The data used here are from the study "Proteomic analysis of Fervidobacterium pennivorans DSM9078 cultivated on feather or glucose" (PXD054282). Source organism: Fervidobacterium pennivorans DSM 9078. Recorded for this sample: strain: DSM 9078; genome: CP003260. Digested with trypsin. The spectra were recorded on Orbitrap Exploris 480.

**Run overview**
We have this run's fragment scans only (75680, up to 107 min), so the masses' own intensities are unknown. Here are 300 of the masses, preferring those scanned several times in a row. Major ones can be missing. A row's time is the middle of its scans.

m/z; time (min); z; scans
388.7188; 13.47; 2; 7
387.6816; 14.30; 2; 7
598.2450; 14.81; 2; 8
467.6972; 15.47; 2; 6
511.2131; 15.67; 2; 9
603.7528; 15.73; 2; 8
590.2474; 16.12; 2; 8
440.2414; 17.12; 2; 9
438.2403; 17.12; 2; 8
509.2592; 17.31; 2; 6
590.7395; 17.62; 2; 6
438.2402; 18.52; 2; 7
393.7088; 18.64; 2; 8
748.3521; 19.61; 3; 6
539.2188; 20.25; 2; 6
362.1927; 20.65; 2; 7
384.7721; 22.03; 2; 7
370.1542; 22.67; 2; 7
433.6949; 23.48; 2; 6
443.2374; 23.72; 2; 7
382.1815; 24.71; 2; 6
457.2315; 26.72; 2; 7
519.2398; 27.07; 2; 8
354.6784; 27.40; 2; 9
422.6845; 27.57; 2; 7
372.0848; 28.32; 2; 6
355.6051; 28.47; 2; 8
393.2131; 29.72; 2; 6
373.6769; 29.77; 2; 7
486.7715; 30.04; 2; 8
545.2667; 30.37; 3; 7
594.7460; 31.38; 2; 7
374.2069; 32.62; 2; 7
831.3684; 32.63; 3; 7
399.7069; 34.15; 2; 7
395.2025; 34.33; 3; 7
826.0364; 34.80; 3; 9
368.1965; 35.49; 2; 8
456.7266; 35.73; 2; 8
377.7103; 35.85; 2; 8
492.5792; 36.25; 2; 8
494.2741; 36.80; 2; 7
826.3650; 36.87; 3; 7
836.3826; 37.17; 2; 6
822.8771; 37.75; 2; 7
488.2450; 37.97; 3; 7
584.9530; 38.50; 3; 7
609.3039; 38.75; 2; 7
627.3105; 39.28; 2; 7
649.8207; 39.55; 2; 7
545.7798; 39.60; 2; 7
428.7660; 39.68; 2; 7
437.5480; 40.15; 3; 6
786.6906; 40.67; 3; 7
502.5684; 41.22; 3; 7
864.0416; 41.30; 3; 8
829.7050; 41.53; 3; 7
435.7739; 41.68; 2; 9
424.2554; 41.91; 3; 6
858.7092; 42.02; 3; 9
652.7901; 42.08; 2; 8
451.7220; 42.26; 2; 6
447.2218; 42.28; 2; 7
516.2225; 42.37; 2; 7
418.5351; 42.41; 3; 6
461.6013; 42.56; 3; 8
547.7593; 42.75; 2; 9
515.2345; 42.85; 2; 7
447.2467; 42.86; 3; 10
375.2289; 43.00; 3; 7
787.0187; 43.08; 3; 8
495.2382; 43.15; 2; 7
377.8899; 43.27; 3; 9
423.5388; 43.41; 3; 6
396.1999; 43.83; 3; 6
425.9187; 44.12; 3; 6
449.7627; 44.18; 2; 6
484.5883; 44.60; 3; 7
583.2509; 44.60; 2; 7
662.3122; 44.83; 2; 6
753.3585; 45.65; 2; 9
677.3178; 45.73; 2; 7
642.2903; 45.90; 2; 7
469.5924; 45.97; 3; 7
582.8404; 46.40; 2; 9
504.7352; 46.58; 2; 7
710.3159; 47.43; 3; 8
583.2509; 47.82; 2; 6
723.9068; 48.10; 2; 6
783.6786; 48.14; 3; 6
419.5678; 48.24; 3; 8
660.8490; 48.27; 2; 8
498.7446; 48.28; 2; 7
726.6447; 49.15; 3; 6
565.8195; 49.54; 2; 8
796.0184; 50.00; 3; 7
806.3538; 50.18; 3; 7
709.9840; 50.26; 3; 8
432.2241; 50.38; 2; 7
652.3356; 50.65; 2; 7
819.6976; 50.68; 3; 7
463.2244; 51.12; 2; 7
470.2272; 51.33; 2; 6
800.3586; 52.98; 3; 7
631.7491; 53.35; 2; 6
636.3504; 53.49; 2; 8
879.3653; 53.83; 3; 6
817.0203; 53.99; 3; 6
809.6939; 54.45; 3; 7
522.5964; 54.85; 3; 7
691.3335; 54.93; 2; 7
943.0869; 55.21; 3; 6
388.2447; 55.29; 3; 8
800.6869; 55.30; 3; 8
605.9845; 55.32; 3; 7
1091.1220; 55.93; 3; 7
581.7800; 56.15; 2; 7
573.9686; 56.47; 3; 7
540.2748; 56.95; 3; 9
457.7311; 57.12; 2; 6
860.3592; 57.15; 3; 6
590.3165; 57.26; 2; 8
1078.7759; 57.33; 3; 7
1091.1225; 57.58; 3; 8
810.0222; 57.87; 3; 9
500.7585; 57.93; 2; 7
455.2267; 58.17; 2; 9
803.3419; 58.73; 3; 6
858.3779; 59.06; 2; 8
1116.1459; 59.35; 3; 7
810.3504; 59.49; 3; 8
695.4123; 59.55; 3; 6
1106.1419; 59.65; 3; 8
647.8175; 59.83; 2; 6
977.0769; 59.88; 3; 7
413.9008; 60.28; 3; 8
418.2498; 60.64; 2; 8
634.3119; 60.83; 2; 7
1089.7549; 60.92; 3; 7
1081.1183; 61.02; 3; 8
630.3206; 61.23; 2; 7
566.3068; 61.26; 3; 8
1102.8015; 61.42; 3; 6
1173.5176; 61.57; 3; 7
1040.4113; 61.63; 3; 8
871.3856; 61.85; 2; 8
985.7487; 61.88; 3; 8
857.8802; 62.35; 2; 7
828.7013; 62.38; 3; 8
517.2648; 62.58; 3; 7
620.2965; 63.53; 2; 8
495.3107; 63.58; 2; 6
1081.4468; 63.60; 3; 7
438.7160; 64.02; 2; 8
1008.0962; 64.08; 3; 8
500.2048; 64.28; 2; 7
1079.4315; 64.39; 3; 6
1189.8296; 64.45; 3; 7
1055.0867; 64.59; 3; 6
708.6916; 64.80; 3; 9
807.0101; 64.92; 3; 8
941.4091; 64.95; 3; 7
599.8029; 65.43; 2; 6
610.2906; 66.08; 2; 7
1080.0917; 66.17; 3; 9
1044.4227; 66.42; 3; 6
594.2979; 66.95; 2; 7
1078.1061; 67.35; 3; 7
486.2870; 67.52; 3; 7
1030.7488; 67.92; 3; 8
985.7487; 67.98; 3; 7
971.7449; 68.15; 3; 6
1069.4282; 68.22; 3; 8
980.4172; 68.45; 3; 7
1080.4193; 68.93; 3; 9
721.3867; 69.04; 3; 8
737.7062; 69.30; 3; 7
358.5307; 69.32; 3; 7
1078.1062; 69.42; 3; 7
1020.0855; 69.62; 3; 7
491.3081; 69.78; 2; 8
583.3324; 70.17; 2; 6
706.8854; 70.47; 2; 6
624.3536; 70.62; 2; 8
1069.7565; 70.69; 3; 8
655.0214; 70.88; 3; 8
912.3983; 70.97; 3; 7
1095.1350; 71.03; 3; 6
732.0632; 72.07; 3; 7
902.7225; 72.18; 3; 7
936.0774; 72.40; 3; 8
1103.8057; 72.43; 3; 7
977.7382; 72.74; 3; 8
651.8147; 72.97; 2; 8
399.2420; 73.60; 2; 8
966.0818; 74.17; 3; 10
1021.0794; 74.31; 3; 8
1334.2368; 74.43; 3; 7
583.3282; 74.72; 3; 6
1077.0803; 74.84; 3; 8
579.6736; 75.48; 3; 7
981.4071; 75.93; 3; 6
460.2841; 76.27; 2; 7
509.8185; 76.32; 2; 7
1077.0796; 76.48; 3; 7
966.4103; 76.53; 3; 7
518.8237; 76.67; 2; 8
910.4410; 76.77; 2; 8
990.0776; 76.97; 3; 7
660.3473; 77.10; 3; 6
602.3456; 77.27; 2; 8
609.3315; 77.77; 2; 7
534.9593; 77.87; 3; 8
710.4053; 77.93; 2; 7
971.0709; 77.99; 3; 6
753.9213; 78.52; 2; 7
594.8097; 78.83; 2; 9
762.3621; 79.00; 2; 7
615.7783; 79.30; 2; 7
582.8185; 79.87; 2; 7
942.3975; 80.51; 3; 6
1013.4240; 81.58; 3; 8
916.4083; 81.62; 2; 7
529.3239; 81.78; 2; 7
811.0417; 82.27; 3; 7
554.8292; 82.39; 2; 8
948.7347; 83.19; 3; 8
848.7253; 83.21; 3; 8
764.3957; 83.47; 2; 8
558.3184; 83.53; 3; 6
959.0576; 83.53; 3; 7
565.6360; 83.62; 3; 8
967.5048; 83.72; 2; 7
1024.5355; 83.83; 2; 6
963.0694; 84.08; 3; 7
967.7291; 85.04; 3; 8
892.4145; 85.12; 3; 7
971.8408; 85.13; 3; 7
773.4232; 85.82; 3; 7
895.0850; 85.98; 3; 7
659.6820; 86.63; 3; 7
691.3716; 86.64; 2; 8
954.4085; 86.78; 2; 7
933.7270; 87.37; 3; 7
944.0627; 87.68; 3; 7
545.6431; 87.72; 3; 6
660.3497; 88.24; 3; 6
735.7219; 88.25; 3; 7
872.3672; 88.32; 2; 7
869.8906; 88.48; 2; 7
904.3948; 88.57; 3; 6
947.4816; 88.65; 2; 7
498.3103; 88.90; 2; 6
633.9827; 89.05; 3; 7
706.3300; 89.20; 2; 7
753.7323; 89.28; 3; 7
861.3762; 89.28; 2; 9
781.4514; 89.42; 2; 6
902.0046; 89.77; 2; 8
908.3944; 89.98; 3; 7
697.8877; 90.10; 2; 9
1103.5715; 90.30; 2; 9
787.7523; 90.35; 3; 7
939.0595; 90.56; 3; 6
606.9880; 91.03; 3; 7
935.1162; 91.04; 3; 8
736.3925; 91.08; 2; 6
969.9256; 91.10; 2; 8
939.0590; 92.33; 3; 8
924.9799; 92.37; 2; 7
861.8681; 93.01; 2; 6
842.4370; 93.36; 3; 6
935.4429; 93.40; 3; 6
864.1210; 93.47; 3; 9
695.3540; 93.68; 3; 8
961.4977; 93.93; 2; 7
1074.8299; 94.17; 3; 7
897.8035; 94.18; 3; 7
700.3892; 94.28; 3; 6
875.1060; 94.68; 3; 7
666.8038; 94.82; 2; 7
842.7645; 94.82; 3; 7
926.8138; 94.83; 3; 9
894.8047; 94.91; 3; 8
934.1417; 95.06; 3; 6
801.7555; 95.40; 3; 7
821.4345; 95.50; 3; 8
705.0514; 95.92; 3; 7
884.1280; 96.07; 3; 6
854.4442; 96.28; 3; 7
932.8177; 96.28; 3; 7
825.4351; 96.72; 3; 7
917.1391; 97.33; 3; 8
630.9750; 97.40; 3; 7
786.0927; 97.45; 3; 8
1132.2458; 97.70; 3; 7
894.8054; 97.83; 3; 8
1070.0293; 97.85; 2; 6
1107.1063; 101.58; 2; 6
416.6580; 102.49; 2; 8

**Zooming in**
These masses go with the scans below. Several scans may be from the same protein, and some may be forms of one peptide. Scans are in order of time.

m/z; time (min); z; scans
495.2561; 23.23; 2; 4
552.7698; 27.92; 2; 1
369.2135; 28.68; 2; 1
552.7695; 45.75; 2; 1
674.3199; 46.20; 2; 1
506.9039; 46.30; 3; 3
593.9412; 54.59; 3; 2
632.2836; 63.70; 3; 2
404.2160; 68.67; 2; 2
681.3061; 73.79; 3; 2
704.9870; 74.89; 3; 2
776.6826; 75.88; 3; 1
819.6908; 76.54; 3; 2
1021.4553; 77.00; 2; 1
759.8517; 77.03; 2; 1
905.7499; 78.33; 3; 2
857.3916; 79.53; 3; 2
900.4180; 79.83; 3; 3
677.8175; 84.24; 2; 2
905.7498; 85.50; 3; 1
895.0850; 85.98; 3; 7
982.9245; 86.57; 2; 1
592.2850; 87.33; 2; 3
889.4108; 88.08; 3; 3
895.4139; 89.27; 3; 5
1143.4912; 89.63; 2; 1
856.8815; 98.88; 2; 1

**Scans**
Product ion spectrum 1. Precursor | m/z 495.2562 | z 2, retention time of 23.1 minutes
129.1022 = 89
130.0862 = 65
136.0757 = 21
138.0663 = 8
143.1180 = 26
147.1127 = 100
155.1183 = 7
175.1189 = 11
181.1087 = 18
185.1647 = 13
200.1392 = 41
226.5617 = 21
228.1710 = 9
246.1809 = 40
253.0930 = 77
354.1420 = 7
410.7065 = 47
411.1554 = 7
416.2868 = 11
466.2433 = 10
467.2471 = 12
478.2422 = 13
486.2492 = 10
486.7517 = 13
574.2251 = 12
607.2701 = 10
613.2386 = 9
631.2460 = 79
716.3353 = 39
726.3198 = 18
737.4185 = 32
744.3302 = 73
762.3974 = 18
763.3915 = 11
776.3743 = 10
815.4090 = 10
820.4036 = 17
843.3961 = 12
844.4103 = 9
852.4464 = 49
Fragment matches:
147.11,y1
129.10,y1-H2O
631.25,b6
253.09,b2
744.33,b7
130.09,y1-NH3
852.45,y8
246.18,y2
716.34,a7
737.42,y7
136.08,Y immonium
726.32,b7-H2O
843.40,b8
574.23,b5
416.29,y4
486.25,precursor-H2O 2+
815.41,a8
613.24,b6-H2O
228.17,y2-H2O
354.14,b3
Leading candidate: HDTGYGLVK - confident, 99%

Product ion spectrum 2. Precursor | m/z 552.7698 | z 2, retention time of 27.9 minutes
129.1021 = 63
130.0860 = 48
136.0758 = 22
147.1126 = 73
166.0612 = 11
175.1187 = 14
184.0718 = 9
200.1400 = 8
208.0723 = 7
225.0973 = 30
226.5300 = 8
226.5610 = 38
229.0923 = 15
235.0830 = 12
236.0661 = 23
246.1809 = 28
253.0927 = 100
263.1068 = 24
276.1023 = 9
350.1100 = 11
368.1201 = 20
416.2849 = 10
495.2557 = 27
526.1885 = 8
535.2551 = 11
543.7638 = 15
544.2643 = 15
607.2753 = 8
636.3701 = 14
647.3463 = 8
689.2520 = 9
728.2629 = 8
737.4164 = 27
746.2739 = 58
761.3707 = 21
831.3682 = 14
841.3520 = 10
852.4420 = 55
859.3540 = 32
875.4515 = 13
Compared with scan 1, this peptide measures about 115.03 Da heavier. The peaks in common include that scan's y1, y2, y4, y7 and y8. Moved by the same mass: that scan's b2 to 368.12 (b3 here), b5 to 689.25 (b6 here), b6 to 746.27 (b7 here), b7 to 859.35 (b8 here).
Fragment matches:
253.09,b2
147.11,y1
129.10,y1-H2O
746.27,b7
852.44,y8
130.09,y1-NH3
859.35,b8
225.10,a2
246.18,y2
495.26,y9 2+
737.42,y7
136.08,Y immonium
368.12,b3
544.26,precursor-H2O 2+ 13C
543.76,precursor-H2O 2+
636.37,y6
235.08,b2-H2O
350.11,b3-H2O
841.35,b8-H2O
416.28,y4
689.25,b6
526.19,b5
728.26,b7-H2O
Leading candidate: DHDTGYGLVK - confident, 99%

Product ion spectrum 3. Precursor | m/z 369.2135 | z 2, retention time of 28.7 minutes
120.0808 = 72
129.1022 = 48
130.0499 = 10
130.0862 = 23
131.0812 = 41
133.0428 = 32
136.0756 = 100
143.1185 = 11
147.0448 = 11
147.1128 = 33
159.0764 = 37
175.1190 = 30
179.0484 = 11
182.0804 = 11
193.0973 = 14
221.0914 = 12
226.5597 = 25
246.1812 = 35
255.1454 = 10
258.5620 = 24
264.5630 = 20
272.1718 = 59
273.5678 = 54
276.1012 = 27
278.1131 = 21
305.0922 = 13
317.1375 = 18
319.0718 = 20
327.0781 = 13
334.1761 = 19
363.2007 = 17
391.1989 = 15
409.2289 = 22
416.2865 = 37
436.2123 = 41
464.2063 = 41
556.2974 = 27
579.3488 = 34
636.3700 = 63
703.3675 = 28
Relative to scan 1, the neutral mass is about 252.09 Da lighter. Shared peaks include that scan's y1, y2 and y4.
Fragment matches:
136.08,Y immonium
636.37,y6
129.10,y1-H2O
131.08,a2
159.08,b2
416.29,y4
246.18,y2
579.35,y5
147.11,y1
130.09,y1-NH3
278.11,int GYG
334.18,int YGL
391.20,int GYGL
Leading candidate: TGYGLVK - confident, 99%

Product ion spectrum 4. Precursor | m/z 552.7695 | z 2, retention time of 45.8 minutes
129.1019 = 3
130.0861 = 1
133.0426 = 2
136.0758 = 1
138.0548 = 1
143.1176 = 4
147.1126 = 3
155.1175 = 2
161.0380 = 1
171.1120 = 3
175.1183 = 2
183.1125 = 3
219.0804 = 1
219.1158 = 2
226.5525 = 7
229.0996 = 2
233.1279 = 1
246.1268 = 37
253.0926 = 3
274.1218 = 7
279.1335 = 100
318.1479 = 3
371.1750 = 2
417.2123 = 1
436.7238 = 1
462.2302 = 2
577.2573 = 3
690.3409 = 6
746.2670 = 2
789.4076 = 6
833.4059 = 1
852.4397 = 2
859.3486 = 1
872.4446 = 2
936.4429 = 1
The same precursor as scan 2, but 18 min later. Shared peaks include scan 2's b2, b7, b8, y1 and y8.
Fragment matches:
253.09,b2
129.10,y1-H2O
147.11,y1
852.44,y8
746.27,b7
130.09,y1-NH3
859.35,b8
136.08,Y immonium
Leading candidate: DHDTGYGLVK - likely, 65%

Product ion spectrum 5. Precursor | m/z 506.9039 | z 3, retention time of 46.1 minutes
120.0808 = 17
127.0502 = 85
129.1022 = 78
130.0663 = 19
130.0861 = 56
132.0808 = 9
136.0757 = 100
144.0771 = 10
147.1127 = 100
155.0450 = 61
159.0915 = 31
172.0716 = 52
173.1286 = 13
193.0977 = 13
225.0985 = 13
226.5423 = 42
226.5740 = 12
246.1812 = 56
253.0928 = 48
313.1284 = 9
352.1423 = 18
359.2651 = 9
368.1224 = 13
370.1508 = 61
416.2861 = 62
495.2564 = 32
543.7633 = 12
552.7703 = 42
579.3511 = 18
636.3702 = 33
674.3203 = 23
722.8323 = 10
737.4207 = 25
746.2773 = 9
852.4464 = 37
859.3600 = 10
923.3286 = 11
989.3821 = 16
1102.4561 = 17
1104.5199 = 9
Against scan 2, this peptide measures about 414.16 Da heavier. Recurring here: scan 2's y1, y2, y4, y6, y7, y8 and y9 2+.
Fragment matches:
136.08,Y immonium
147.11,y1
129.10,y1-H2O
416.29,y4
155.05,b2-NH3
130.09,y1-NH3
246.18,y2
172.07,b2
253.09,int DH
552.77,y10 2+
852.45,y8
636.37,y6
495.26,y9 2+
159.09,W immonium
737.42,y7
674.32,y12 2+
579.35,y5
368.12,int DHD
225.10,int DH-CO
543.76,y10-H2O 2+
923.33,b9-NH3
144.08,a2
722.83,y13-NH3 2+
359.27,y3
Leading candidate: GNGWDHDTGYGLVK - confident, 99%

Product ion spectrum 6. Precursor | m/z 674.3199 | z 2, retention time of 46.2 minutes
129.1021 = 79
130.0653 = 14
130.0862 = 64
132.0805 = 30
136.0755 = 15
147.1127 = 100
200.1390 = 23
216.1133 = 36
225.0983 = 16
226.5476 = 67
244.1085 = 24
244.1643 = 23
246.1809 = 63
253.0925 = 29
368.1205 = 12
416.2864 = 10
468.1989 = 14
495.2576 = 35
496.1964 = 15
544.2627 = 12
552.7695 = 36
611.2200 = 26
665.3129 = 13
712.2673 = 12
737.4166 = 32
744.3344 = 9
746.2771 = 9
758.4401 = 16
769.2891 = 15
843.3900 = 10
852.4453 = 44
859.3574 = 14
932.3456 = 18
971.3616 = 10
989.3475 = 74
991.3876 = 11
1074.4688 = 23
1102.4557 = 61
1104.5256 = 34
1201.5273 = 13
Relative to scan 5, the neutral mass is about 171.06 Da lighter. Recurring here: scan 5's y1, y2, y4, y7, y8, y9 2+ and y10 2+.
Fragment matches:
147.11,y1
129.10,y1-H2O
130.09,y1-NH3
246.18,y2
1102.46,b10
852.45,y8
552.77,y10 2+
216.11,a2
495.26,y9 2+
1104.53,y10
737.42,y7
253.09,int DH
611.22,b5
244.11,b2
1074.47,a10
932.35,b8
225.10,int DH-CO
136.08,Y immonium
496.20,b4
769.29,b7
468.20,a4
1201.53,b11
665.31,precursor-H2O 2+
368.12,int DHD
712.27,b6
971.36,b9-H2O
416.29,y4
Leading candidate: GWDHDTGYGLVK - confident, 99%

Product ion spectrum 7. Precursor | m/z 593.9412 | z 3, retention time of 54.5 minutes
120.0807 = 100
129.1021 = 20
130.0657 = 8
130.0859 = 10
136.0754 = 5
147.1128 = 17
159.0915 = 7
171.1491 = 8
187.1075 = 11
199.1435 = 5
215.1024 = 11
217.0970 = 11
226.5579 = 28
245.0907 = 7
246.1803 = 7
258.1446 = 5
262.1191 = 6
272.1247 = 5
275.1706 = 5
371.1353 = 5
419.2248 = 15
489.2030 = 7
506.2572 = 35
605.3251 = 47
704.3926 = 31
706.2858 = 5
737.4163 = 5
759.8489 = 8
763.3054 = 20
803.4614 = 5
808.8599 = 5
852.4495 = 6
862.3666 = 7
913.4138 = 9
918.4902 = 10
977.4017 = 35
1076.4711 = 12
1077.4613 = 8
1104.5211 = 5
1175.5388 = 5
Against scan 5, this peptide measures about 261.11 Da heavier. Recurring here: that scan's y1, y2, y7 and y8.
Fragment matches:
120.08,F immonium
129.10,y1-H2O
147.11,y1
130.09,y1-NH3
759.85,y14 2+
245.09,b2-NH3
246.18,y2
159.09,W immonium
852.45,y8
262.12,b2
1104.52,y10
136.08,Y immonium
737.42,y7
Leading candidate: FNGNGWDHDTGYGLVK - probable, 90%

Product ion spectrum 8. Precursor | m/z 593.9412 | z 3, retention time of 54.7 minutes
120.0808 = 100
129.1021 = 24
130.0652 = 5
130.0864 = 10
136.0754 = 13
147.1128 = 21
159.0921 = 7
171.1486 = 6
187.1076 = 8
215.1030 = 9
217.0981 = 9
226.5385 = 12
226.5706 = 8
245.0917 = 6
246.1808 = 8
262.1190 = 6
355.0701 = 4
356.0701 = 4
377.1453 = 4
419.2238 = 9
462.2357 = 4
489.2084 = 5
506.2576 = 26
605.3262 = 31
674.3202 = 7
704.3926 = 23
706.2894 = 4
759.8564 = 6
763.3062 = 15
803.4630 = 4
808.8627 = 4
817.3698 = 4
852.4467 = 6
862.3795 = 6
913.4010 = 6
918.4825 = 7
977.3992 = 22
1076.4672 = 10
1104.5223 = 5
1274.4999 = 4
Same precursor as scan 7 and at about the same time. Recurring here: scan 7's b2, y1, y2, y8, y10 and y14 2+.
Fragment matches:
120.08,F immonium
129.10,y1-H2O
147.11,y1
136.08,Y immonium
130.09,y1-NH3
246.18,y2
159.09,W immonium
674.32,y12 2+
245.09,b2-NH3
759.86,y14 2+
852.45,y8
262.12,b2
1104.52,y10
Leading candidate: FNGNGWDHDTGYGLVK - probable, 90%

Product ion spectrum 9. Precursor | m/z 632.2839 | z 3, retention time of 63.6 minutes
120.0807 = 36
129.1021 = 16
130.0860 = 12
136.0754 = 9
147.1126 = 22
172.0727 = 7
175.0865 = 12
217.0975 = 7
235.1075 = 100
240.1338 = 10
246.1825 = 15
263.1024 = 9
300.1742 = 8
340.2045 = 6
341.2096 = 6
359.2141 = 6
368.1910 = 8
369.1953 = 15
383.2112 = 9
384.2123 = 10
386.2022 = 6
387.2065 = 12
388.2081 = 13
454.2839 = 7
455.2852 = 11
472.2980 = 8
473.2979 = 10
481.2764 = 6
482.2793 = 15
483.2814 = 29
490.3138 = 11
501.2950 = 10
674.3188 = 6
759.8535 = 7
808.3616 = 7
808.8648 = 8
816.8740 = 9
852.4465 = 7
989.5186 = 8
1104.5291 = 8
Relative to scan 7, this peptide measures about 115.03 Da heavier. Shared peaks include that scan's y1, y2, y8, y10 and y14 2+.
Fragment matches:
235.11,a2
120.08,F immonium
147.11,y1
129.10,y1-H2O
246.18,y2
130.09,y1-NH3
816.87,y15 2+
136.08,Y immonium
263.10,b2
1104.53,y10
808.86,y15-NH3 2+ 13C
759.85,y14 2+
852.45,y8
172.07,int NG
808.36,y15-NH3 2+
674.32,y12 2+
Leading candidate: DFNGNGWDHDTGYGLVK - confident, 99%

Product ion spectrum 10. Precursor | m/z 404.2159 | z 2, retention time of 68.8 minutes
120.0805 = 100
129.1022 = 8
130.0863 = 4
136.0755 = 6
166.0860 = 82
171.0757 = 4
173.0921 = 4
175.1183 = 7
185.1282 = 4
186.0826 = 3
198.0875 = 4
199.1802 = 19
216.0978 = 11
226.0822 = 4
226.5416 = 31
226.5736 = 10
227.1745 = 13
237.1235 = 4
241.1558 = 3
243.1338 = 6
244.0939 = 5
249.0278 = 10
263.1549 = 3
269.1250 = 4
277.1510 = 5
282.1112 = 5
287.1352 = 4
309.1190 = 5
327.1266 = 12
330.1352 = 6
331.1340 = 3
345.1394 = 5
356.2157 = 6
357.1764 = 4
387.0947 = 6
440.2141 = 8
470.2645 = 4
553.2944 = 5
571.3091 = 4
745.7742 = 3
Fragment matches:
120.08,F immonium
166.09,y1
199.18,a2
227.17,b2
216.10,int NT
243.13,int LE
356.22,b3
553.29,b5-H2O
244.09,int EN
345.14,int ENT
198.09,int NT-H2O
571.31,b5
470.26,b4
357.18,int LEN
173.09,int TA
269.13,int NTA-H2O
237.12,y2
226.08,int EN-H2O
287.14,int NTA
Leading candidate: LLENTAF - probable, 95%

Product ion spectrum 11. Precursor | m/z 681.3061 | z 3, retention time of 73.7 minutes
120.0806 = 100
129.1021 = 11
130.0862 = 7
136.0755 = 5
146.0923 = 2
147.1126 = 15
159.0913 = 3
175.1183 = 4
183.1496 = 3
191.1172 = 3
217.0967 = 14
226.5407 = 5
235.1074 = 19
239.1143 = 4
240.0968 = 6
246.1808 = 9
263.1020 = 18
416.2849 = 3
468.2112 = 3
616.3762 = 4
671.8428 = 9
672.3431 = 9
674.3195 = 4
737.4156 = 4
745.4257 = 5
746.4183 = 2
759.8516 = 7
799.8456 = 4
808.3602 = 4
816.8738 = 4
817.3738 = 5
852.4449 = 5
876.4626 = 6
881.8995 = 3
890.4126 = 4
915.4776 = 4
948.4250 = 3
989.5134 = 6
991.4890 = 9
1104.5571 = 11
Compared with scan 9, the neutral mass is about 147.07 Da heavier. The peaks in common include that scan's y1, y2, y8, y12 2+, y14 2+ and y15 2+.
Fragment matches:
120.08,F immonium
235.11,a2
263.10,b2
147.11,y1
129.10,y1-H2O
246.18,y2
130.09,y1-NH3
759.85,y14 2+
136.08,Y immonium
817.37,y15 2+ 13C
852.44,y8
737.42,y7
808.36,y15-NH3 2+
816.87,y15 2+
674.32,y12 2+
890.41,y16 2+
416.28,y4
881.90,y16-NH3 2+
159.09,W immonium
Leading candidate: FDFNGNGWDHDTGYGLVK - confident, 99%

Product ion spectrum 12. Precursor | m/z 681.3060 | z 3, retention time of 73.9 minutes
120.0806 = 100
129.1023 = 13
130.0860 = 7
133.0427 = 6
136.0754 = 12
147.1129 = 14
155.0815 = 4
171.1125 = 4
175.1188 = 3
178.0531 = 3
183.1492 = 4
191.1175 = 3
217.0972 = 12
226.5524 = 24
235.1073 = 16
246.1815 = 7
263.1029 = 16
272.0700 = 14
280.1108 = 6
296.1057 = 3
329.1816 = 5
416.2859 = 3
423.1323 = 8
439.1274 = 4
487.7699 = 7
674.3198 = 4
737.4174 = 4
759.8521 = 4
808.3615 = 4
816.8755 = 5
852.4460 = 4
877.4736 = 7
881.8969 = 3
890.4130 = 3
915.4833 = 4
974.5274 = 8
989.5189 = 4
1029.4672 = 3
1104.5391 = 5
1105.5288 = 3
Same precursor as scan 11 and at about the same time. The peaks in common include that scan's y2, y4, y7, y8, y12 2+, y14 2+, y15 2+ and y16 2+.
Fragment matches:
120.08,F immonium
235.11,a2
263.10,b2
147.11,y1
129.10,y1-H2O
136.08,Y immonium
246.18,y2
130.09,y1-NH3
816.88,y15 2+
1104.54,y10
759.85,y14 2+
674.32,y12 2+
852.45,y8
808.36,y15-NH3 2+
171.11,int GL
737.42,y7
416.29,y4
890.41,y16 2+
881.90,y16-NH3 2+
Leading candidate: FDFNGNGWDHDTGYGLVK - confident, 99%

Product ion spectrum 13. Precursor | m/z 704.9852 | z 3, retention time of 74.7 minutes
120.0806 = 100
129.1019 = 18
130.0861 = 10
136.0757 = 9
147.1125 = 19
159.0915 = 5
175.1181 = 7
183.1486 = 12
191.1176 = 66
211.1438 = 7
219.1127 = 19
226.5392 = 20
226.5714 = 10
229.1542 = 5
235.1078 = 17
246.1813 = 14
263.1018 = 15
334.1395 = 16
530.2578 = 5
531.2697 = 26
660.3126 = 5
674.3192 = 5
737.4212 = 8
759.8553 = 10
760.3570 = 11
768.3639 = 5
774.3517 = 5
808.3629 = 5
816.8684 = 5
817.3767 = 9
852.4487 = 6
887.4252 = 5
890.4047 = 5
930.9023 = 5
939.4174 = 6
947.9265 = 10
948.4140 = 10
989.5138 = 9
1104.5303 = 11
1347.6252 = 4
Against scan 11, this peptide measures about 71.04 Da heavier. Shared peaks include that scan's y1, y2, y7, y8, y12 2+, y14 2+, y15 2+ and y16 2+. Shifted by that mass: scan 11's b2 to 334.14 (b3 here).
Fragment matches:
120.08,F immonium
191.12,a2
147.11,y1
219.11,b2
129.10,y1-H2O
235.11,int FD-CO
334.14,b3
263.10,int FD
246.18,y2
760.36,y14 2+ 13C
1104.53,y10
130.09,y1-NH3
759.86,y14 2+
947.93,y17 2+
989.51,y9
136.08,Y immonium
817.38,y15 2+ 13C
737.42,y7
939.42,y17-NH3 2+
852.45,y8
229.15,y2-NH3
816.87,y15 2+
808.36,y15-NH3 2+
159.09,W immonium
890.40,y16 2+
674.32,y12 2+
1347.63,y12
Leading candidate: AFDFNGNGWDHDTGYGLVK - confident, 99%

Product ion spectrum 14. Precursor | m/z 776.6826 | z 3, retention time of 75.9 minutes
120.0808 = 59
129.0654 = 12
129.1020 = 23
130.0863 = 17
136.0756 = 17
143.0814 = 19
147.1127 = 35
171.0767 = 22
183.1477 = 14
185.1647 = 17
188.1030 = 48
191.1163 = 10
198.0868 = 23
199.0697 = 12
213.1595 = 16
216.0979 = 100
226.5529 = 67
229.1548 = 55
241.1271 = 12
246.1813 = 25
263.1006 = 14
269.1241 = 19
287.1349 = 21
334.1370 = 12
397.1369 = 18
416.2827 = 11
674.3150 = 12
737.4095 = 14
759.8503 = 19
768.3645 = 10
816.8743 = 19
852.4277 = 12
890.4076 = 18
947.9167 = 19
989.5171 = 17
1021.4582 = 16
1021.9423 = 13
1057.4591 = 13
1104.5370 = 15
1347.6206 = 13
Relative to scan 13, this peptide measures about 215.09 Da heavier. The peaks in common include scan 13's y9, y10, y12, y12 2+, y14 2+, y15 2+, y16 2+ and y17 2+.
Fragment matches:
216.10,b2
120.08,F immonium
229.15,y2-NH3
188.10,a2
147.11,y1
246.18,y2
129.10,y1-H2O
198.09,b2-H2O
287.13,b3
947.92,y17 2+
269.12,b3-H2O
816.87,y15 2+
759.85,y14 2+
890.41,y16 2+
185.16,int LV-CO
130.09,y1-NH3
136.08,Y immonium
989.52,y9
1021.46,y18 2+
213.16,int LV
1104.54,y10
263.10,int FD
737.41,y7
1347.62,y12
199.07,b2-NH3
334.14,int AFD
674.32,y12 2+
416.28,y4
Leading candidate: NTAFDFNGNGWDHDTGYGLVK - confident, 99%

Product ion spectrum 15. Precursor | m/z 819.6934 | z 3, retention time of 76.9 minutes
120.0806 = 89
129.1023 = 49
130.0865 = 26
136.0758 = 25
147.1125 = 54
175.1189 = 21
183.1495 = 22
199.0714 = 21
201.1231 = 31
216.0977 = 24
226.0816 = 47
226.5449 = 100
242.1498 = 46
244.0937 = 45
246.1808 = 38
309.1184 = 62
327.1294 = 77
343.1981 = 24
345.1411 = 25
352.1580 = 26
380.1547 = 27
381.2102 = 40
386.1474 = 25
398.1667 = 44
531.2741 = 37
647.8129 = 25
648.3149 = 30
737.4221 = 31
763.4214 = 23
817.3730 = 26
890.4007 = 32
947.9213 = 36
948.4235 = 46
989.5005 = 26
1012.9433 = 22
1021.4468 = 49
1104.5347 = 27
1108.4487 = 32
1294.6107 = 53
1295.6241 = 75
Compared with scan 14, this peptide measures about 129.03 Da heavier. Recurring here: scan 14's y1, y2, y7, y9, y10, y16 2+, y17 2+ and y18 2+.
Fragment matches:
120.08,F immonium
327.13,b3-H2O
147.11,y1
1021.45,y18 2+
129.10,y1-H2O
226.08,b2-H2O
948.42,y17 2+ 13C
244.09,b2
398.17,b4-H2O
246.18,y2
947.92,y17 2+
890.40,y16 2+
737.42,y7
1104.53,y10
130.09,y1-NH3
989.50,y9
136.08,Y immonium
345.14,b3
216.10,a2
1012.94,y18-NH3 2+
Leading candidate: ENTAFDFNGNGWDHDTGYGLVK - probable, 90%

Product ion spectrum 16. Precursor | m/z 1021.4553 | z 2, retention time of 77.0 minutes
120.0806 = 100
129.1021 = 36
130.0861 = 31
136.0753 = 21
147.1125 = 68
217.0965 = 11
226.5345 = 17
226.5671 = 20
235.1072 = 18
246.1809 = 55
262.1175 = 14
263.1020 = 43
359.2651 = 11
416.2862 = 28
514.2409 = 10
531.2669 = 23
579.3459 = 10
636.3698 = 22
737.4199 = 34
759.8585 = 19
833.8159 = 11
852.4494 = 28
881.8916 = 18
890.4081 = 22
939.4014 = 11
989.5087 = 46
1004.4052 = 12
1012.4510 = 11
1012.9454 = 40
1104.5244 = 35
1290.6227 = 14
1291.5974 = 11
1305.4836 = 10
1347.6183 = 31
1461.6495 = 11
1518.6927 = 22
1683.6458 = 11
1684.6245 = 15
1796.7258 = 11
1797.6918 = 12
The same neutral mass as scan 12, in a different charge state, but 3 min later. Shared peaks include that scan's y1, y2, y4, y7, y8, y10, y14 2+ and y16 2+.
Fragment matches:
120.08,F immonium
147.11,y1
246.18,y2
989.51,y9
263.10,b2
1012.95,precursor-NH3 2+
129.10,y1-H2O
1104.52,y10
737.42,y7
1347.62,y12
130.09,y1-NH3
852.45,y8
416.29,y4
890.41,y16 2+
1518.69,y14
636.37,y6
136.08,Y immonium
759.86,y14 2+
235.11,a2
881.89,y16-NH3 2+
1290.62,y11
262.12,int FN
1683.65,b15
359.27,y3
1012.45,precursor-H2O 2+
833.82,b15-NH3 2+
939.40,b17-H2O 2+
1796.73,b16
1305.48,b11
579.35,y5
Leading candidate: FDFNGNGWDHDTGYGLVK - confident, 99%

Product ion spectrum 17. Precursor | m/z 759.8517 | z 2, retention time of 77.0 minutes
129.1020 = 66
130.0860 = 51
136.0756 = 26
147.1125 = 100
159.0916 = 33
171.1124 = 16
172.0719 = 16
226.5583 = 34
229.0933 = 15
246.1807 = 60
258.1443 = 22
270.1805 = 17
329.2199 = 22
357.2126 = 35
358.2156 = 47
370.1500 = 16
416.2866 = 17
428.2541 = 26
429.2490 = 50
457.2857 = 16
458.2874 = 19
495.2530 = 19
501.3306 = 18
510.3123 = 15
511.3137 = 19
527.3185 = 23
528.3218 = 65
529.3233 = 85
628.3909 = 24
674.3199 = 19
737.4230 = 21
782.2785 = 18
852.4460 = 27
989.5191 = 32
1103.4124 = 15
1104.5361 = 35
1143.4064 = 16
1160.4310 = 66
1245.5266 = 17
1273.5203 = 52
The same neutral mass as scan 5, in a different charge state, but 31 min later. Recurring here: scan 5's b2, y1, y2, y4, y7, y8, y9 2+ and y12 2+.
Fragment matches:
147.11,y1
129.10,y1-H2O
1160.43,b11
246.18,y2
1273.52,b12
130.09,y1-NH3
1104.54,y10
159.09,W immonium
852.45,y8
136.08,Y immonium
737.42,y7
495.25,y9 2+
674.32,y12 2+
782.28,b7
416.29,y4
1245.53,a12
270.18,int GLV
171.11,int GL
1143.41,b11-NH3
172.07,b2
229.09,b3
1103.41,b10
Leading candidate: GNGWDHDTGYGLVK - confident, 99%

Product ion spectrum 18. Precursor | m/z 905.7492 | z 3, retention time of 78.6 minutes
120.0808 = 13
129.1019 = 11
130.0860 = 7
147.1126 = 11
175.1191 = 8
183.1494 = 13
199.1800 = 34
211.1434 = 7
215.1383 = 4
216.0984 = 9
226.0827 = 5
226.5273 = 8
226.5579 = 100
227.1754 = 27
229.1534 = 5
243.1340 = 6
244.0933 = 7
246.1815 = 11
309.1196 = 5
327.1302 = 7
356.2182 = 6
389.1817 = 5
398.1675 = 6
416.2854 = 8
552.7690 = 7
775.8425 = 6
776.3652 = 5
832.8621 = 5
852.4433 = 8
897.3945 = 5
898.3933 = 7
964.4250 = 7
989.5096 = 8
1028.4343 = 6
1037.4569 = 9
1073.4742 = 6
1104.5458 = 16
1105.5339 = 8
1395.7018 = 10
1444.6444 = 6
Fragment matches:
199.18,a2
227.18,b2
1104.55,y10
120.08,F immonium
129.10,y1-H2O
147.11,y1
246.18,y2
1037.46,y18 2+
216.10,int NT
416.29,y4
989.51,y9
852.44,y8
552.77,y10 2+
244.09,int EN
130.09,y1-NH3
356.22,b3
1028.43,y18-H2O 2+
243.13,int LE
775.84,y14 2+
897.39,y16-H2O 2+
229.15,y2-NH3
226.08,int EN-H2O
832.86,y15 2+
215.14,int LE-CO
Leading candidate: LLENTAFDFNGNGW[Dioxidation]DHDTGYGLVK - unlikely, 35%

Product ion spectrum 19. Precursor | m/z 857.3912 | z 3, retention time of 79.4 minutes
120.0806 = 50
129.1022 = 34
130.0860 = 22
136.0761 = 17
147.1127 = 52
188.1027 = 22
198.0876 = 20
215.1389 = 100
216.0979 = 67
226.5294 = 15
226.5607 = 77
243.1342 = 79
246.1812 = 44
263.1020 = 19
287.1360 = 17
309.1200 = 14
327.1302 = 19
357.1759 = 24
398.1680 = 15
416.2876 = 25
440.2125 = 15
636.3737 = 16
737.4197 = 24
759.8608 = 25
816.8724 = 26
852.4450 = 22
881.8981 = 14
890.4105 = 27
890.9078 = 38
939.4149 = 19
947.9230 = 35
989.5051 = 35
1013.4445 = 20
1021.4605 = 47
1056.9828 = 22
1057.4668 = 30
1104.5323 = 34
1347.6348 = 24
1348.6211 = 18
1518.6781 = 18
Against scan 15, the neutral mass is about 113.09 Da heavier. Shared peaks include that scan's y1, y2, y7, y9, y10, y16 2+, y17 2+ and y18 2+.
Fragment matches:
215.14,a2
243.13,b2
216.10,int NT
147.11,y1
120.08,F immonium
1021.46,y18 2+
246.18,y2
890.91,y16 2+ 13C
947.92,y17 2+
989.51,y9
129.10,y1-H2O
1104.53,y10
890.41,y16 2+
816.87,y15 2+
416.29,y4
759.86,y14 2+
357.18,b3
1347.63,y12
737.42,y7
188.10,int NT-CO
852.45,y8
130.09,y1-NH3
1056.98,y19 2+
198.09,int NT-H2O
939.41,y17-NH3 2+
263.10,int FD
136.08,Y immonium
287.14,int NTA
636.37,y6
440.21,b4-H2O
881.90,y16-NH3 2+
Leading candidate: LENTAFDFNGNGWDHDTGYGLVK - confident, 99%

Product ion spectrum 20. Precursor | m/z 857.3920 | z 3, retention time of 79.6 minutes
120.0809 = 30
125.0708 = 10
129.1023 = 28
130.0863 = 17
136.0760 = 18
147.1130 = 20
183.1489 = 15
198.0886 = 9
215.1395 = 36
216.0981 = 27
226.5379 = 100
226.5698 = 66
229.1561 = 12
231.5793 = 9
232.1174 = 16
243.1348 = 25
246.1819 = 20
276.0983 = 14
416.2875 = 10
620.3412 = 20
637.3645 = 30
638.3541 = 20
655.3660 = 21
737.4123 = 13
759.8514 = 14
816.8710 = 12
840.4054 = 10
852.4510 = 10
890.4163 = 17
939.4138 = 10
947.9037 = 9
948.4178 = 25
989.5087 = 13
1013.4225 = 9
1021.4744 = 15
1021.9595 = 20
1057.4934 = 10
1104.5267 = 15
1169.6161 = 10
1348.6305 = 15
The same precursor as scan 19 and at about the same time. The peaks in common include that scan's y8, y9, y10, y14 2+, y15 2+, y16 2+, y17 2+ and y18 2+.
Fragment matches:
215.14,a2
120.08,F immonium
129.10,y1-H2O
243.13,b2
246.18,y2
147.11,y1
136.08,Y immonium
890.42,y16 2+
130.09,y1-NH3
1104.53,y10
1021.47,y18 2+
759.85,y14 2+
989.51,y9
737.41,y7
816.87,y15 2+
229.16,y2-NH3
416.29,y4
852.45,y8
939.41,y17-NH3 2+
947.90,y17 2+
Leading candidate: LENTAFDFNGNGWDHDTGYGLVK - confident, 99%

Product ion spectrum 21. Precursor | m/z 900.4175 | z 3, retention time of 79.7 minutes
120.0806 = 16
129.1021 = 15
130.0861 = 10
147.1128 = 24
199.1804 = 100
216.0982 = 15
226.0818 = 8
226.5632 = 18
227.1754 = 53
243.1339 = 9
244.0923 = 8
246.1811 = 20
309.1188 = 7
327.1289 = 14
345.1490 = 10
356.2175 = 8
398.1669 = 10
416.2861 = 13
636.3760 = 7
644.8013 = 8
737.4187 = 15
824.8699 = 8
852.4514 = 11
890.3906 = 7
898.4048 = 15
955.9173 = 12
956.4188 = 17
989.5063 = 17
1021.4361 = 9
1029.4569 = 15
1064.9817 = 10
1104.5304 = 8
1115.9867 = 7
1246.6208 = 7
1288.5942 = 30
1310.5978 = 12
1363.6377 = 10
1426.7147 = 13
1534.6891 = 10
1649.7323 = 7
Against scan 20, the neutral mass is about 129.08 Da heavier. Recurring here: scan 20's y1, y2, y4, y7, y8, y9 and y10.
Fragment matches:
199.18,a2
227.18,b2
1288.59,y11-H2O
147.11,y1
246.18,y2
956.42,y17 2+ 13C
989.51,y9
120.08,F immonium
737.42,y7
129.10,y1-H2O
1029.46,y18 2+
898.40,y16 2+
216.10,int NT
416.29,y4
955.92,y17 2+
852.45,y8
1534.69,y14
1363.64,y12
130.09,y1-NH3
243.13,int LE
226.08,int EN-H2O
644.80,y11-H2O 2+
244.09,int EN
824.87,y15 2+
1104.53,y10
356.22,b3
636.38,y6
Leading candidate: LLENTAFDFNGNGW[Oxidation]DHDTGYGLVK - likely, 75%

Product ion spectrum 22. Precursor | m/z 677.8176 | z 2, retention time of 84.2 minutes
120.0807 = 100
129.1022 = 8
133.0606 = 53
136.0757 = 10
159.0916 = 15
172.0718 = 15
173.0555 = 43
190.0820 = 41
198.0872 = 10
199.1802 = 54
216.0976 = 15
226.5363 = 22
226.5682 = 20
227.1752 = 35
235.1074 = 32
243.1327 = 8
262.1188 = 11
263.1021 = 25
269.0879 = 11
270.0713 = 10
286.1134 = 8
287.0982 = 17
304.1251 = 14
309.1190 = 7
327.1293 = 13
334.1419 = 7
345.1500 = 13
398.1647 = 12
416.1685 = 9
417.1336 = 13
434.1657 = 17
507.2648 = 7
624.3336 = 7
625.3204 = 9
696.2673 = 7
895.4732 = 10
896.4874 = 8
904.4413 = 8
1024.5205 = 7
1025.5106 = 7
Fragment matches:
120.08,F immonium
199.18,a2
133.06,y1
173.06,y2-NH3
190.08,y2
227.18,b2
235.11,int FD-CO
263.10,int FD
434.17,y4-NH3
287.10,y3-NH3
216.10,int NT
172.07,y2-H2O
304.13,y3
262.12,int FN
198.09,int NT-H2O
625.32,b6-NH3
243.13,int LE
286.11,y3-H2O
904.44,b8
334.14,int AFD
696.27,y6-NH3
624.33,b6-H2O
Leading candidate: LLENTAFDFNGN - probable, 90%

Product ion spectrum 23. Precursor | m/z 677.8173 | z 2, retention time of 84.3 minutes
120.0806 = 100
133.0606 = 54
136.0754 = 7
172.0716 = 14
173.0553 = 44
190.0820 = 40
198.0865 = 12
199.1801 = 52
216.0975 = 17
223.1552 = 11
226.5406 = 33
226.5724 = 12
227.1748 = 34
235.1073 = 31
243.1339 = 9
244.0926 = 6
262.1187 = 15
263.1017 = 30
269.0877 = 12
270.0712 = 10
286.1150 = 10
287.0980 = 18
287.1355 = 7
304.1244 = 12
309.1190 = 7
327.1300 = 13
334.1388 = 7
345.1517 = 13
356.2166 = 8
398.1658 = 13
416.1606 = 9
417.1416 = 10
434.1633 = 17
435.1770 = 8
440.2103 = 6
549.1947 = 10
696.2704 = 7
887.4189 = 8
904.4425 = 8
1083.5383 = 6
Same precursor as scan 22 and at about the same time. The peaks in common include that scan's b2, b8, y1, y2 and y3.
Fragment matches:
120.08,F immonium
133.06,y1
199.18,a2
173.06,y2-NH3
190.08,y2
227.17,b2
235.11,int FD-CO
263.10,int FD
287.10,y3-NH3
434.16,y4-NH3
216.10,int NT
262.12,int FN
172.07,y2-H2O
198.09,int NT-H2O
304.12,y3
549.19,y5-NH3
286.12,y3-H2O
243.13,int LE
887.42,b8-NH3
356.22,b3
904.44,b8
334.14,int AFD
287.14,int NTA
244.09,int EN
Leading candidate: LLENTAFDFNGN - confident, 99%

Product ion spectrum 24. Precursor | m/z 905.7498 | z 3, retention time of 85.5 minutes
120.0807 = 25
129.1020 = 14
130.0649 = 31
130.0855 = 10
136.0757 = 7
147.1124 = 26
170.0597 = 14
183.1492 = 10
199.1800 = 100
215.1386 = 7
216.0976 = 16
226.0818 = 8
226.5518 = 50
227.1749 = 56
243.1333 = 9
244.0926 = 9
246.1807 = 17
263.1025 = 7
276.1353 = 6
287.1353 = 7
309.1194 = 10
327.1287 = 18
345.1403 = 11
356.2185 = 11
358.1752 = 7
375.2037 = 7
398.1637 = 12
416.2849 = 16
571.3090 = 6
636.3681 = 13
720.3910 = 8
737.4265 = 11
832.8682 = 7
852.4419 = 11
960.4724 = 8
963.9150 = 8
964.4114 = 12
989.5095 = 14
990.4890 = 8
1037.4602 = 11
Against scan 20, this peptide measures about 145.07 Da heavier. Recurring here: scan 20's y1, y2, y4, y7, y8 and y9.
Fragment matches:
199.18,a2
227.17,b2
147.11,y1
120.08,F immonium
327.13,int ENT-H2O
246.18,y2
416.28,y4
216.10,int NT
129.10,y1-H2O
989.51,y9
636.37,y6
964.41,y17 2+ 13C
737.43,y7
345.14,int ENT
852.44,y8
356.22,b3
1037.46,y18 2+
130.09,y1-NH3
243.13,int LE
244.09,int EN
963.92,y17 2+
720.39,y7-NH3
226.08,int EN-H2O
215.14,int LE-CO
287.14,int NTA
263.10,int FD
832.87,y15 2+
136.08,Y immonium
571.31,b5
Leading candidate: LLENTAFDFNGNGW[Dioxidation]DHDTGYGLVK - likely, 80%

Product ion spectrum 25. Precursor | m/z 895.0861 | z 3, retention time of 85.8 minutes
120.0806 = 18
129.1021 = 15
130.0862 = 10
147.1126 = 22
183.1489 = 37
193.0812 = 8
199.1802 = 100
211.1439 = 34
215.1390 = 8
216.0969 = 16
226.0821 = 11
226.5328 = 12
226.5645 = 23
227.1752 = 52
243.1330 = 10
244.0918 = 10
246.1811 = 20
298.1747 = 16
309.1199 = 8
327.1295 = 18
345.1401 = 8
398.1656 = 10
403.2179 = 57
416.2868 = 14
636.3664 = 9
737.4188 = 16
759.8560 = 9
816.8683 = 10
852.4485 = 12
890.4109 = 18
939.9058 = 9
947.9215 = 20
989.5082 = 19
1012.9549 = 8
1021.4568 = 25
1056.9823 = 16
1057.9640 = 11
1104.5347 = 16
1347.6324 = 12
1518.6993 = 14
Compared with scan 20, the neutral mass is about 113.08 Da heavier. The peaks in common include that scan's y8, y9, y10, y14 2+, y15 2+, y16 2+, y17 2+ and y18 2+.
Fragment matches:
199.18,a2
227.18,b2
1021.46,y18 2+
147.11,y1
947.92,y17 2+
246.18,y2
989.51,y9
890.41,y16 2+
120.08,F immonium
327.13,int ENT-H2O
737.42,y7
216.10,int NT
1056.98,y19 2+
1104.53,y10
129.10,y1-H2O
416.29,y4
1518.70,y14
852.45,y8
1347.63,y12
226.08,int EN-H2O
816.87,y15 2+
243.13,int LE
244.09,int EN
130.09,y1-NH3
636.37,y6
759.86,y14 2+
345.14,int ENT
215.14,int LE-CO
Leading candidate: LLENTAFDFNGNGWDHDTGYGLVK - confident, 99%

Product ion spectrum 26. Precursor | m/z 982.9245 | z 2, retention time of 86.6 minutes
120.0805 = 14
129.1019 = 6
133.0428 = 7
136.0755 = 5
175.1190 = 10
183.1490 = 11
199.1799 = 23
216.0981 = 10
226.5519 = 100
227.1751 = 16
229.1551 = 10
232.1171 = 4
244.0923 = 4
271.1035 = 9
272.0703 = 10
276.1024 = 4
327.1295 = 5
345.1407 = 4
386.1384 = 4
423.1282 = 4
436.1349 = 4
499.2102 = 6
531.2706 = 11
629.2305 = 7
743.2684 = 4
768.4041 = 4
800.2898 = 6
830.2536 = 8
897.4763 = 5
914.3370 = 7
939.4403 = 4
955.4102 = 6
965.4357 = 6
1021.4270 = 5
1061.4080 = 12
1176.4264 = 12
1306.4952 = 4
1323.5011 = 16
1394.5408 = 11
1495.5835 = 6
Against scan 22, this peptide measures about 610.21 Da heavier. Recurring here: that scan's b2. Shifted by that mass: that scan's y1 to 743.27 (y6 here), y2 to 800.29 (y7 here), y3 to 914.34 (y8 here).
Fragment matches:
199.18,a2
227.18,b2
1323.50,y11
120.08,F immonium
1176.43,y10
1061.41,y9
1394.54,y12
271.10,y2
914.34,y8
629.23,y5
800.29,y7
1495.58,y13
327.13,int ENT-H2O
743.27,y6
345.14,int ENT
Leading candidate: LLENTAFDFNGNGWDHD - confident, 99%

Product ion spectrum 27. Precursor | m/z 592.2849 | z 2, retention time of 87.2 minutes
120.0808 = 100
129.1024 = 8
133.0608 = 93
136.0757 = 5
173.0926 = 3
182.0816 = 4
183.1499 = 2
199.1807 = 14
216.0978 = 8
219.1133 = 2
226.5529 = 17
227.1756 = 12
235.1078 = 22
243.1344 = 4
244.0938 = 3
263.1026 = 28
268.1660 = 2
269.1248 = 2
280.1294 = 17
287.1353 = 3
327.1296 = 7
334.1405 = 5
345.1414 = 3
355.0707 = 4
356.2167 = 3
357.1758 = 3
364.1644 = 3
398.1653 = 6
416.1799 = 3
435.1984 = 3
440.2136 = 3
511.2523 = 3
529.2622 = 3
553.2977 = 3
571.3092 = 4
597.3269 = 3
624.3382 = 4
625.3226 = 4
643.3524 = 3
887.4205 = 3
Against scan 23, the neutral mass is about 171.06 Da lighter. Recurring here: scan 23's b2, b3 and y1.
Fragment matches:
120.08,F immonium
133.06,y1
263.10,y2-NH3
280.13,y2
199.18,a2
227.18,b2
216.10,int NT
327.13,int ENT-H2O
334.14,int AFD
625.32,b6-NH3
243.13,int LE
571.31,b5
624.34,b6-H2O
287.14,int NTA
345.14,int ENT
244.09,int EN
173.09,int TA
356.22,b3
357.18,int LEN
416.18,int ENTA
553.30,b5-H2O
887.42,b8-NH3
269.12,int NTA-H2O
219.11,int AF
Leading candidate: LLENTAFDFN - confident, 99%

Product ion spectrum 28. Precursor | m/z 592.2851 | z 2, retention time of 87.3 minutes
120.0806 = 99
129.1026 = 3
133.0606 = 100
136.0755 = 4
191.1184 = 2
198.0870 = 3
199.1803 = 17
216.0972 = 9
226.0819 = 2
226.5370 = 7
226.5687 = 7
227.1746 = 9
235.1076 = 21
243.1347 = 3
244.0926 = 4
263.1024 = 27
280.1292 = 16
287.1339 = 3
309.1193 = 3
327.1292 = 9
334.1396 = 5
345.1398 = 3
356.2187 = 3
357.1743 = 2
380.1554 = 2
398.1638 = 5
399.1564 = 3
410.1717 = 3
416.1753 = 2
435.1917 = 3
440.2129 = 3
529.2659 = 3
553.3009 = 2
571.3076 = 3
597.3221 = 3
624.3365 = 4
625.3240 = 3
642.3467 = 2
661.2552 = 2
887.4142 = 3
Same precursor as scan 27 and at about the same time. Shared peaks include that scan's b2, b3, b5, y1 and y2.
Fragment matches:
133.06,y1
120.08,F immonium
263.10,y2-NH3
199.18,a2
280.13,y2
227.17,b2
327.13,int ENT-H2O
216.10,int NT
334.14,int AFD
624.34,b6-H2O
244.09,int EN
243.13,int LE
287.13,int NTA
571.31,b5
625.32,b6-NH3
198.09,int NT-H2O
345.14,int ENT
356.22,b3
887.41,b8-NH3
410.17,int FDF
416.18,int ENTA
642.35,b6
553.30,b5-H2O
357.17,int LEN
226.08,int EN-H2O
Leading candidate: LLENTAFDFN - confident, 99%

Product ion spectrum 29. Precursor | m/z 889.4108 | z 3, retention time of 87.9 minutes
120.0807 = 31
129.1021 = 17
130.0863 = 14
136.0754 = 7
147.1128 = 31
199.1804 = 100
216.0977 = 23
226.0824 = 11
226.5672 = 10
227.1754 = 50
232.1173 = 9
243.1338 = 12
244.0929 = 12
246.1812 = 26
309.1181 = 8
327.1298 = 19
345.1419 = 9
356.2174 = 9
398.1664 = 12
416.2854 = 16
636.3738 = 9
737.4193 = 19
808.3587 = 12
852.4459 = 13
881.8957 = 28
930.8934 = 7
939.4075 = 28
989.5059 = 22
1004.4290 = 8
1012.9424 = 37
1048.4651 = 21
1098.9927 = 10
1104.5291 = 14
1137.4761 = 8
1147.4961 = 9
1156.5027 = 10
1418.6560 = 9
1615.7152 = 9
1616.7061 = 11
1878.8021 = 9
Fragment matches:
199.18,a2
227.18,b2
1012.94,y18 2+
147.11,y1
120.08,F immonium
881.90,y16 2+
939.41,y17 2+
246.18,y2
216.10,int NT
989.51,y9
1048.47,y19 2+
737.42,y7
327.13,int ENT-H2O
129.10,y1-H2O
416.29,y4
1104.53,y10
130.09,y1-NH3
852.45,y8
244.09,int EN
808.36,y15 2+
243.13,int LE
1616.71,y15 13C
226.08,int EN-H2O
1098.99,y20 2+
356.22,b3
1615.72,y15
1147.50,y21-NH3 2+
636.37,y6
345.14,int ENT
1004.43,y18-NH3 2+
930.89,y17-NH3 2+
136.08,Y immonium
Leading candidate: LLENTAFDFNGN[Ammonia-loss]GWDHDTGYGLVK - unlikely, 35%; or LLENTAFDFN[Ammonia-loss]GNGWDHDTGYGLVK - unlikely, 35%
The peaks do not settle the modification site.

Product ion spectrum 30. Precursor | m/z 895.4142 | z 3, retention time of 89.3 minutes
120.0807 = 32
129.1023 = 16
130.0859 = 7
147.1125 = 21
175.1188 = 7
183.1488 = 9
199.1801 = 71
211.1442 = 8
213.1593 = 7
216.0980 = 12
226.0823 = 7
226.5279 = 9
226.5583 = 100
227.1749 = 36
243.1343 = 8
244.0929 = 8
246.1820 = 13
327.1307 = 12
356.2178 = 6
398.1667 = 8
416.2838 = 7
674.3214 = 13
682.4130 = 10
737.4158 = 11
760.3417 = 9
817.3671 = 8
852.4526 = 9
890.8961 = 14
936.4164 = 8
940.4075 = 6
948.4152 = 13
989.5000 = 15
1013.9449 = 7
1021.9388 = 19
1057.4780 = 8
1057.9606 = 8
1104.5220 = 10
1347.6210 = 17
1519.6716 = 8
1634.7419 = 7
Relative to scan 25, this peptide measures about 0.98 Da heavier. Shared peaks include that scan's y1, y2, y4, y7, y8, y9, y10 and y12. Moved by the same mass, divided by the ion's charge: scan 25's y14 to 1519.67, y14 2+ to 760.34, y15 2+ to 817.37, y16 2+ to 890.90, y17 2+ to 948.42.
Fragment matches:
199.18,a2
227.17,b2
120.08,F immonium
147.11,y1
1021.94,y18 2+
1347.62,y12
129.10,y1-H2O
989.50,y9
890.90,y16 2+
948.42,y17 2+
674.32,y12 2+
246.18,y2
216.10,int NT
737.42,y7
1104.52,y10
852.45,y8
760.34,y14 2+
1519.67,y14
817.37,y15 2+
244.09,int EN
243.13,int LE
1057.48,y19 2+
416.28,y4
213.16,int LV
226.08,int EN-H2O
130.09,y1-NH3
356.22,b3
Leading candidate: LLENTAFDFNGN[Deamidated]GWDHDTGYGLVK - probable, 95%

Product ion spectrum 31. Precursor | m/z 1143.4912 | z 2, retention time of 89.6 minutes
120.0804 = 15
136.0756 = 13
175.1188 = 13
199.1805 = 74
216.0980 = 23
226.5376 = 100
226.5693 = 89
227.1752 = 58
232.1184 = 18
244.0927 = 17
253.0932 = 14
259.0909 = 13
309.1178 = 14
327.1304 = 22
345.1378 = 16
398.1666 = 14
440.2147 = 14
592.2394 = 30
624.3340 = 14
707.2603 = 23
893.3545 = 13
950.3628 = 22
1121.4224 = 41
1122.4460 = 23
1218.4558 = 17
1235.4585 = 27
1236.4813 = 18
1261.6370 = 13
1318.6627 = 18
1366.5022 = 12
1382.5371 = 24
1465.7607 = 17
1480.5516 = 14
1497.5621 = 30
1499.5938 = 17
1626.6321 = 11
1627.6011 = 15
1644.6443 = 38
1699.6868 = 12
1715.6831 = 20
Against scan 26, the neutral mass is about 321.13 Da heavier. The peaks in common include that scan's b2. Shifted by that mass: scan 26's y2 to 592.24 (y5 here), y5 to 950.36 (y8 here), y7 to 1121.42 (y10 here), y8 to 1235.46 (y11 here), y9 to 1382.54 (y12 here).
Fragment matches:
199.18,a2
227.18,b2
1121.42,y10
1644.64,y14
592.24,y5
1497.56,y13
1235.46,y11
1382.54,y12
707.26,y6
216.10,int NT
327.13,int ENT-H2O
950.36,y8
1715.68,y15
244.09,int EN
1218.46,y11-NH3
345.14,int ENT
1627.60,y14-NH3
120.08,F immonium
253.09,int DH
624.33,b6-H2O
1480.55,y13-NH3
136.08,Y immonium
893.35,y7
1626.63,y14-H2O
Leading candidate: LLENTAFDFNGNGWDHDTGY - confident, 99%

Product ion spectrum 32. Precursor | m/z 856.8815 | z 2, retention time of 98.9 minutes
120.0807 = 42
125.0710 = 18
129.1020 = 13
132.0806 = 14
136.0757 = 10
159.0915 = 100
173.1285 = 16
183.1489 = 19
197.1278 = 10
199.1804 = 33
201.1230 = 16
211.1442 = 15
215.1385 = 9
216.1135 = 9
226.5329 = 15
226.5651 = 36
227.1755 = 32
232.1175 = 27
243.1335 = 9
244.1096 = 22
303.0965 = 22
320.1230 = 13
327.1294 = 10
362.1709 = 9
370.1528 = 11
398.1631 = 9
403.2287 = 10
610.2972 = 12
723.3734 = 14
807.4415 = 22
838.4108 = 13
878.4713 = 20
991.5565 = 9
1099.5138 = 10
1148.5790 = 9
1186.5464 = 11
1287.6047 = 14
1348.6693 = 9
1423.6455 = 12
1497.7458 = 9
Fragment matches:
159.09,W immonium
120.08,F immonium
199.18,a2
227.18,b2
320.12,y2
Leading candidate: LLENTAFDFNGNGWD - possible, 40%

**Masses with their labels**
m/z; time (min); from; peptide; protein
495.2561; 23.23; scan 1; HDTGYGLVK; fls
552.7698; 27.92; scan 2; DHDTGYGLVK; fls
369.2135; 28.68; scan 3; TGYGLVK; fls
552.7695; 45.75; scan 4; DHDTGYGLVK (uncertain); fls, if the peptide is right
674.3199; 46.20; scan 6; GWDHDTGYGLVK; fls
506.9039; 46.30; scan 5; GNGWDHDTGYGLVK; fls
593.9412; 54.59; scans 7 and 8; FNGNGWDHDTGYGLVK; fls
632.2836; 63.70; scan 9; DFNGNGWDHDTGYGLVK; fls
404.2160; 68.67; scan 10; LLENTAF; fls
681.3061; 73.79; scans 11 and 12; FDFNGNGWDHDTGYGLVK; fls
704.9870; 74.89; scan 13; AFDFNGNGWDHDTGYGLVK; fls
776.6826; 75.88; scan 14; NTAFDFNGNGWDHDTGYGLVK; fls
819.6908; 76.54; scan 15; ENTAFDFNGNGWDHDTGYGLVK; fls
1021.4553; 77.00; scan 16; FDFNGNGWDHDTGYGLVK; fls
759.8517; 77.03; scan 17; GNGWDHDTGYGLVK; fls
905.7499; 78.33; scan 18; LLENTAFDFNGNGW[Dioxidation]DHDTGYGLVK (only a guess); fls, if the peptide is right
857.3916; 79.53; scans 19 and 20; LENTAFDFNGNGWDHDTGYGLVK; fls
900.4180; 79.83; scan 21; LLENTAFDFNGNGW[Oxidation]DHDTGYGLVK (uncertain); fls, if the peptide is right
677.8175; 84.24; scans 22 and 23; LLENTAFDFNGN; fls
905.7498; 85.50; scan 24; LLENTAFDFNGNGW[Dioxidation]DHDTGYGLVK (uncertain); fls, if the peptide is right
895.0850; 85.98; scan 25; LLENTAFDFNGNGWDHDTGYGLVK; fls
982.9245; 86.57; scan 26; LLENTAFDFNGNGWDHD; fls
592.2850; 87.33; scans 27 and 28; LLENTAFDFN; fls
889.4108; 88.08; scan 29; LLENTAFDFNGN[Ammonia-loss]GWDHDTGYGLVK (only a guess); fls, if the peptide is right
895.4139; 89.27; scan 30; LLENTAFDFNGN[Deamidated]GWDHDTGYGLVK; fls
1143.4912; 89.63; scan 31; LLENTAFDFNGNGWDHDTGY; fls
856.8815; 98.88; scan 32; LLENTAFDFNGNGWD (only a guess); fls, if the peptide is right

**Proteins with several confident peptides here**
- Scans 1, 2, 3, 5, 6, 7, 8, 9, 10, 11, 12, 13, 14, 15, 16, 17, 19, 20, 22, 23, 25, 26, 27, 28, 30 and 31: 18 peptides of Fervidolysin (fls, Q93LQ6). These scans cover residues 437-460 of its 699 residues. Scans 4, 18, 21, 24, 29 and 32 may belong here too.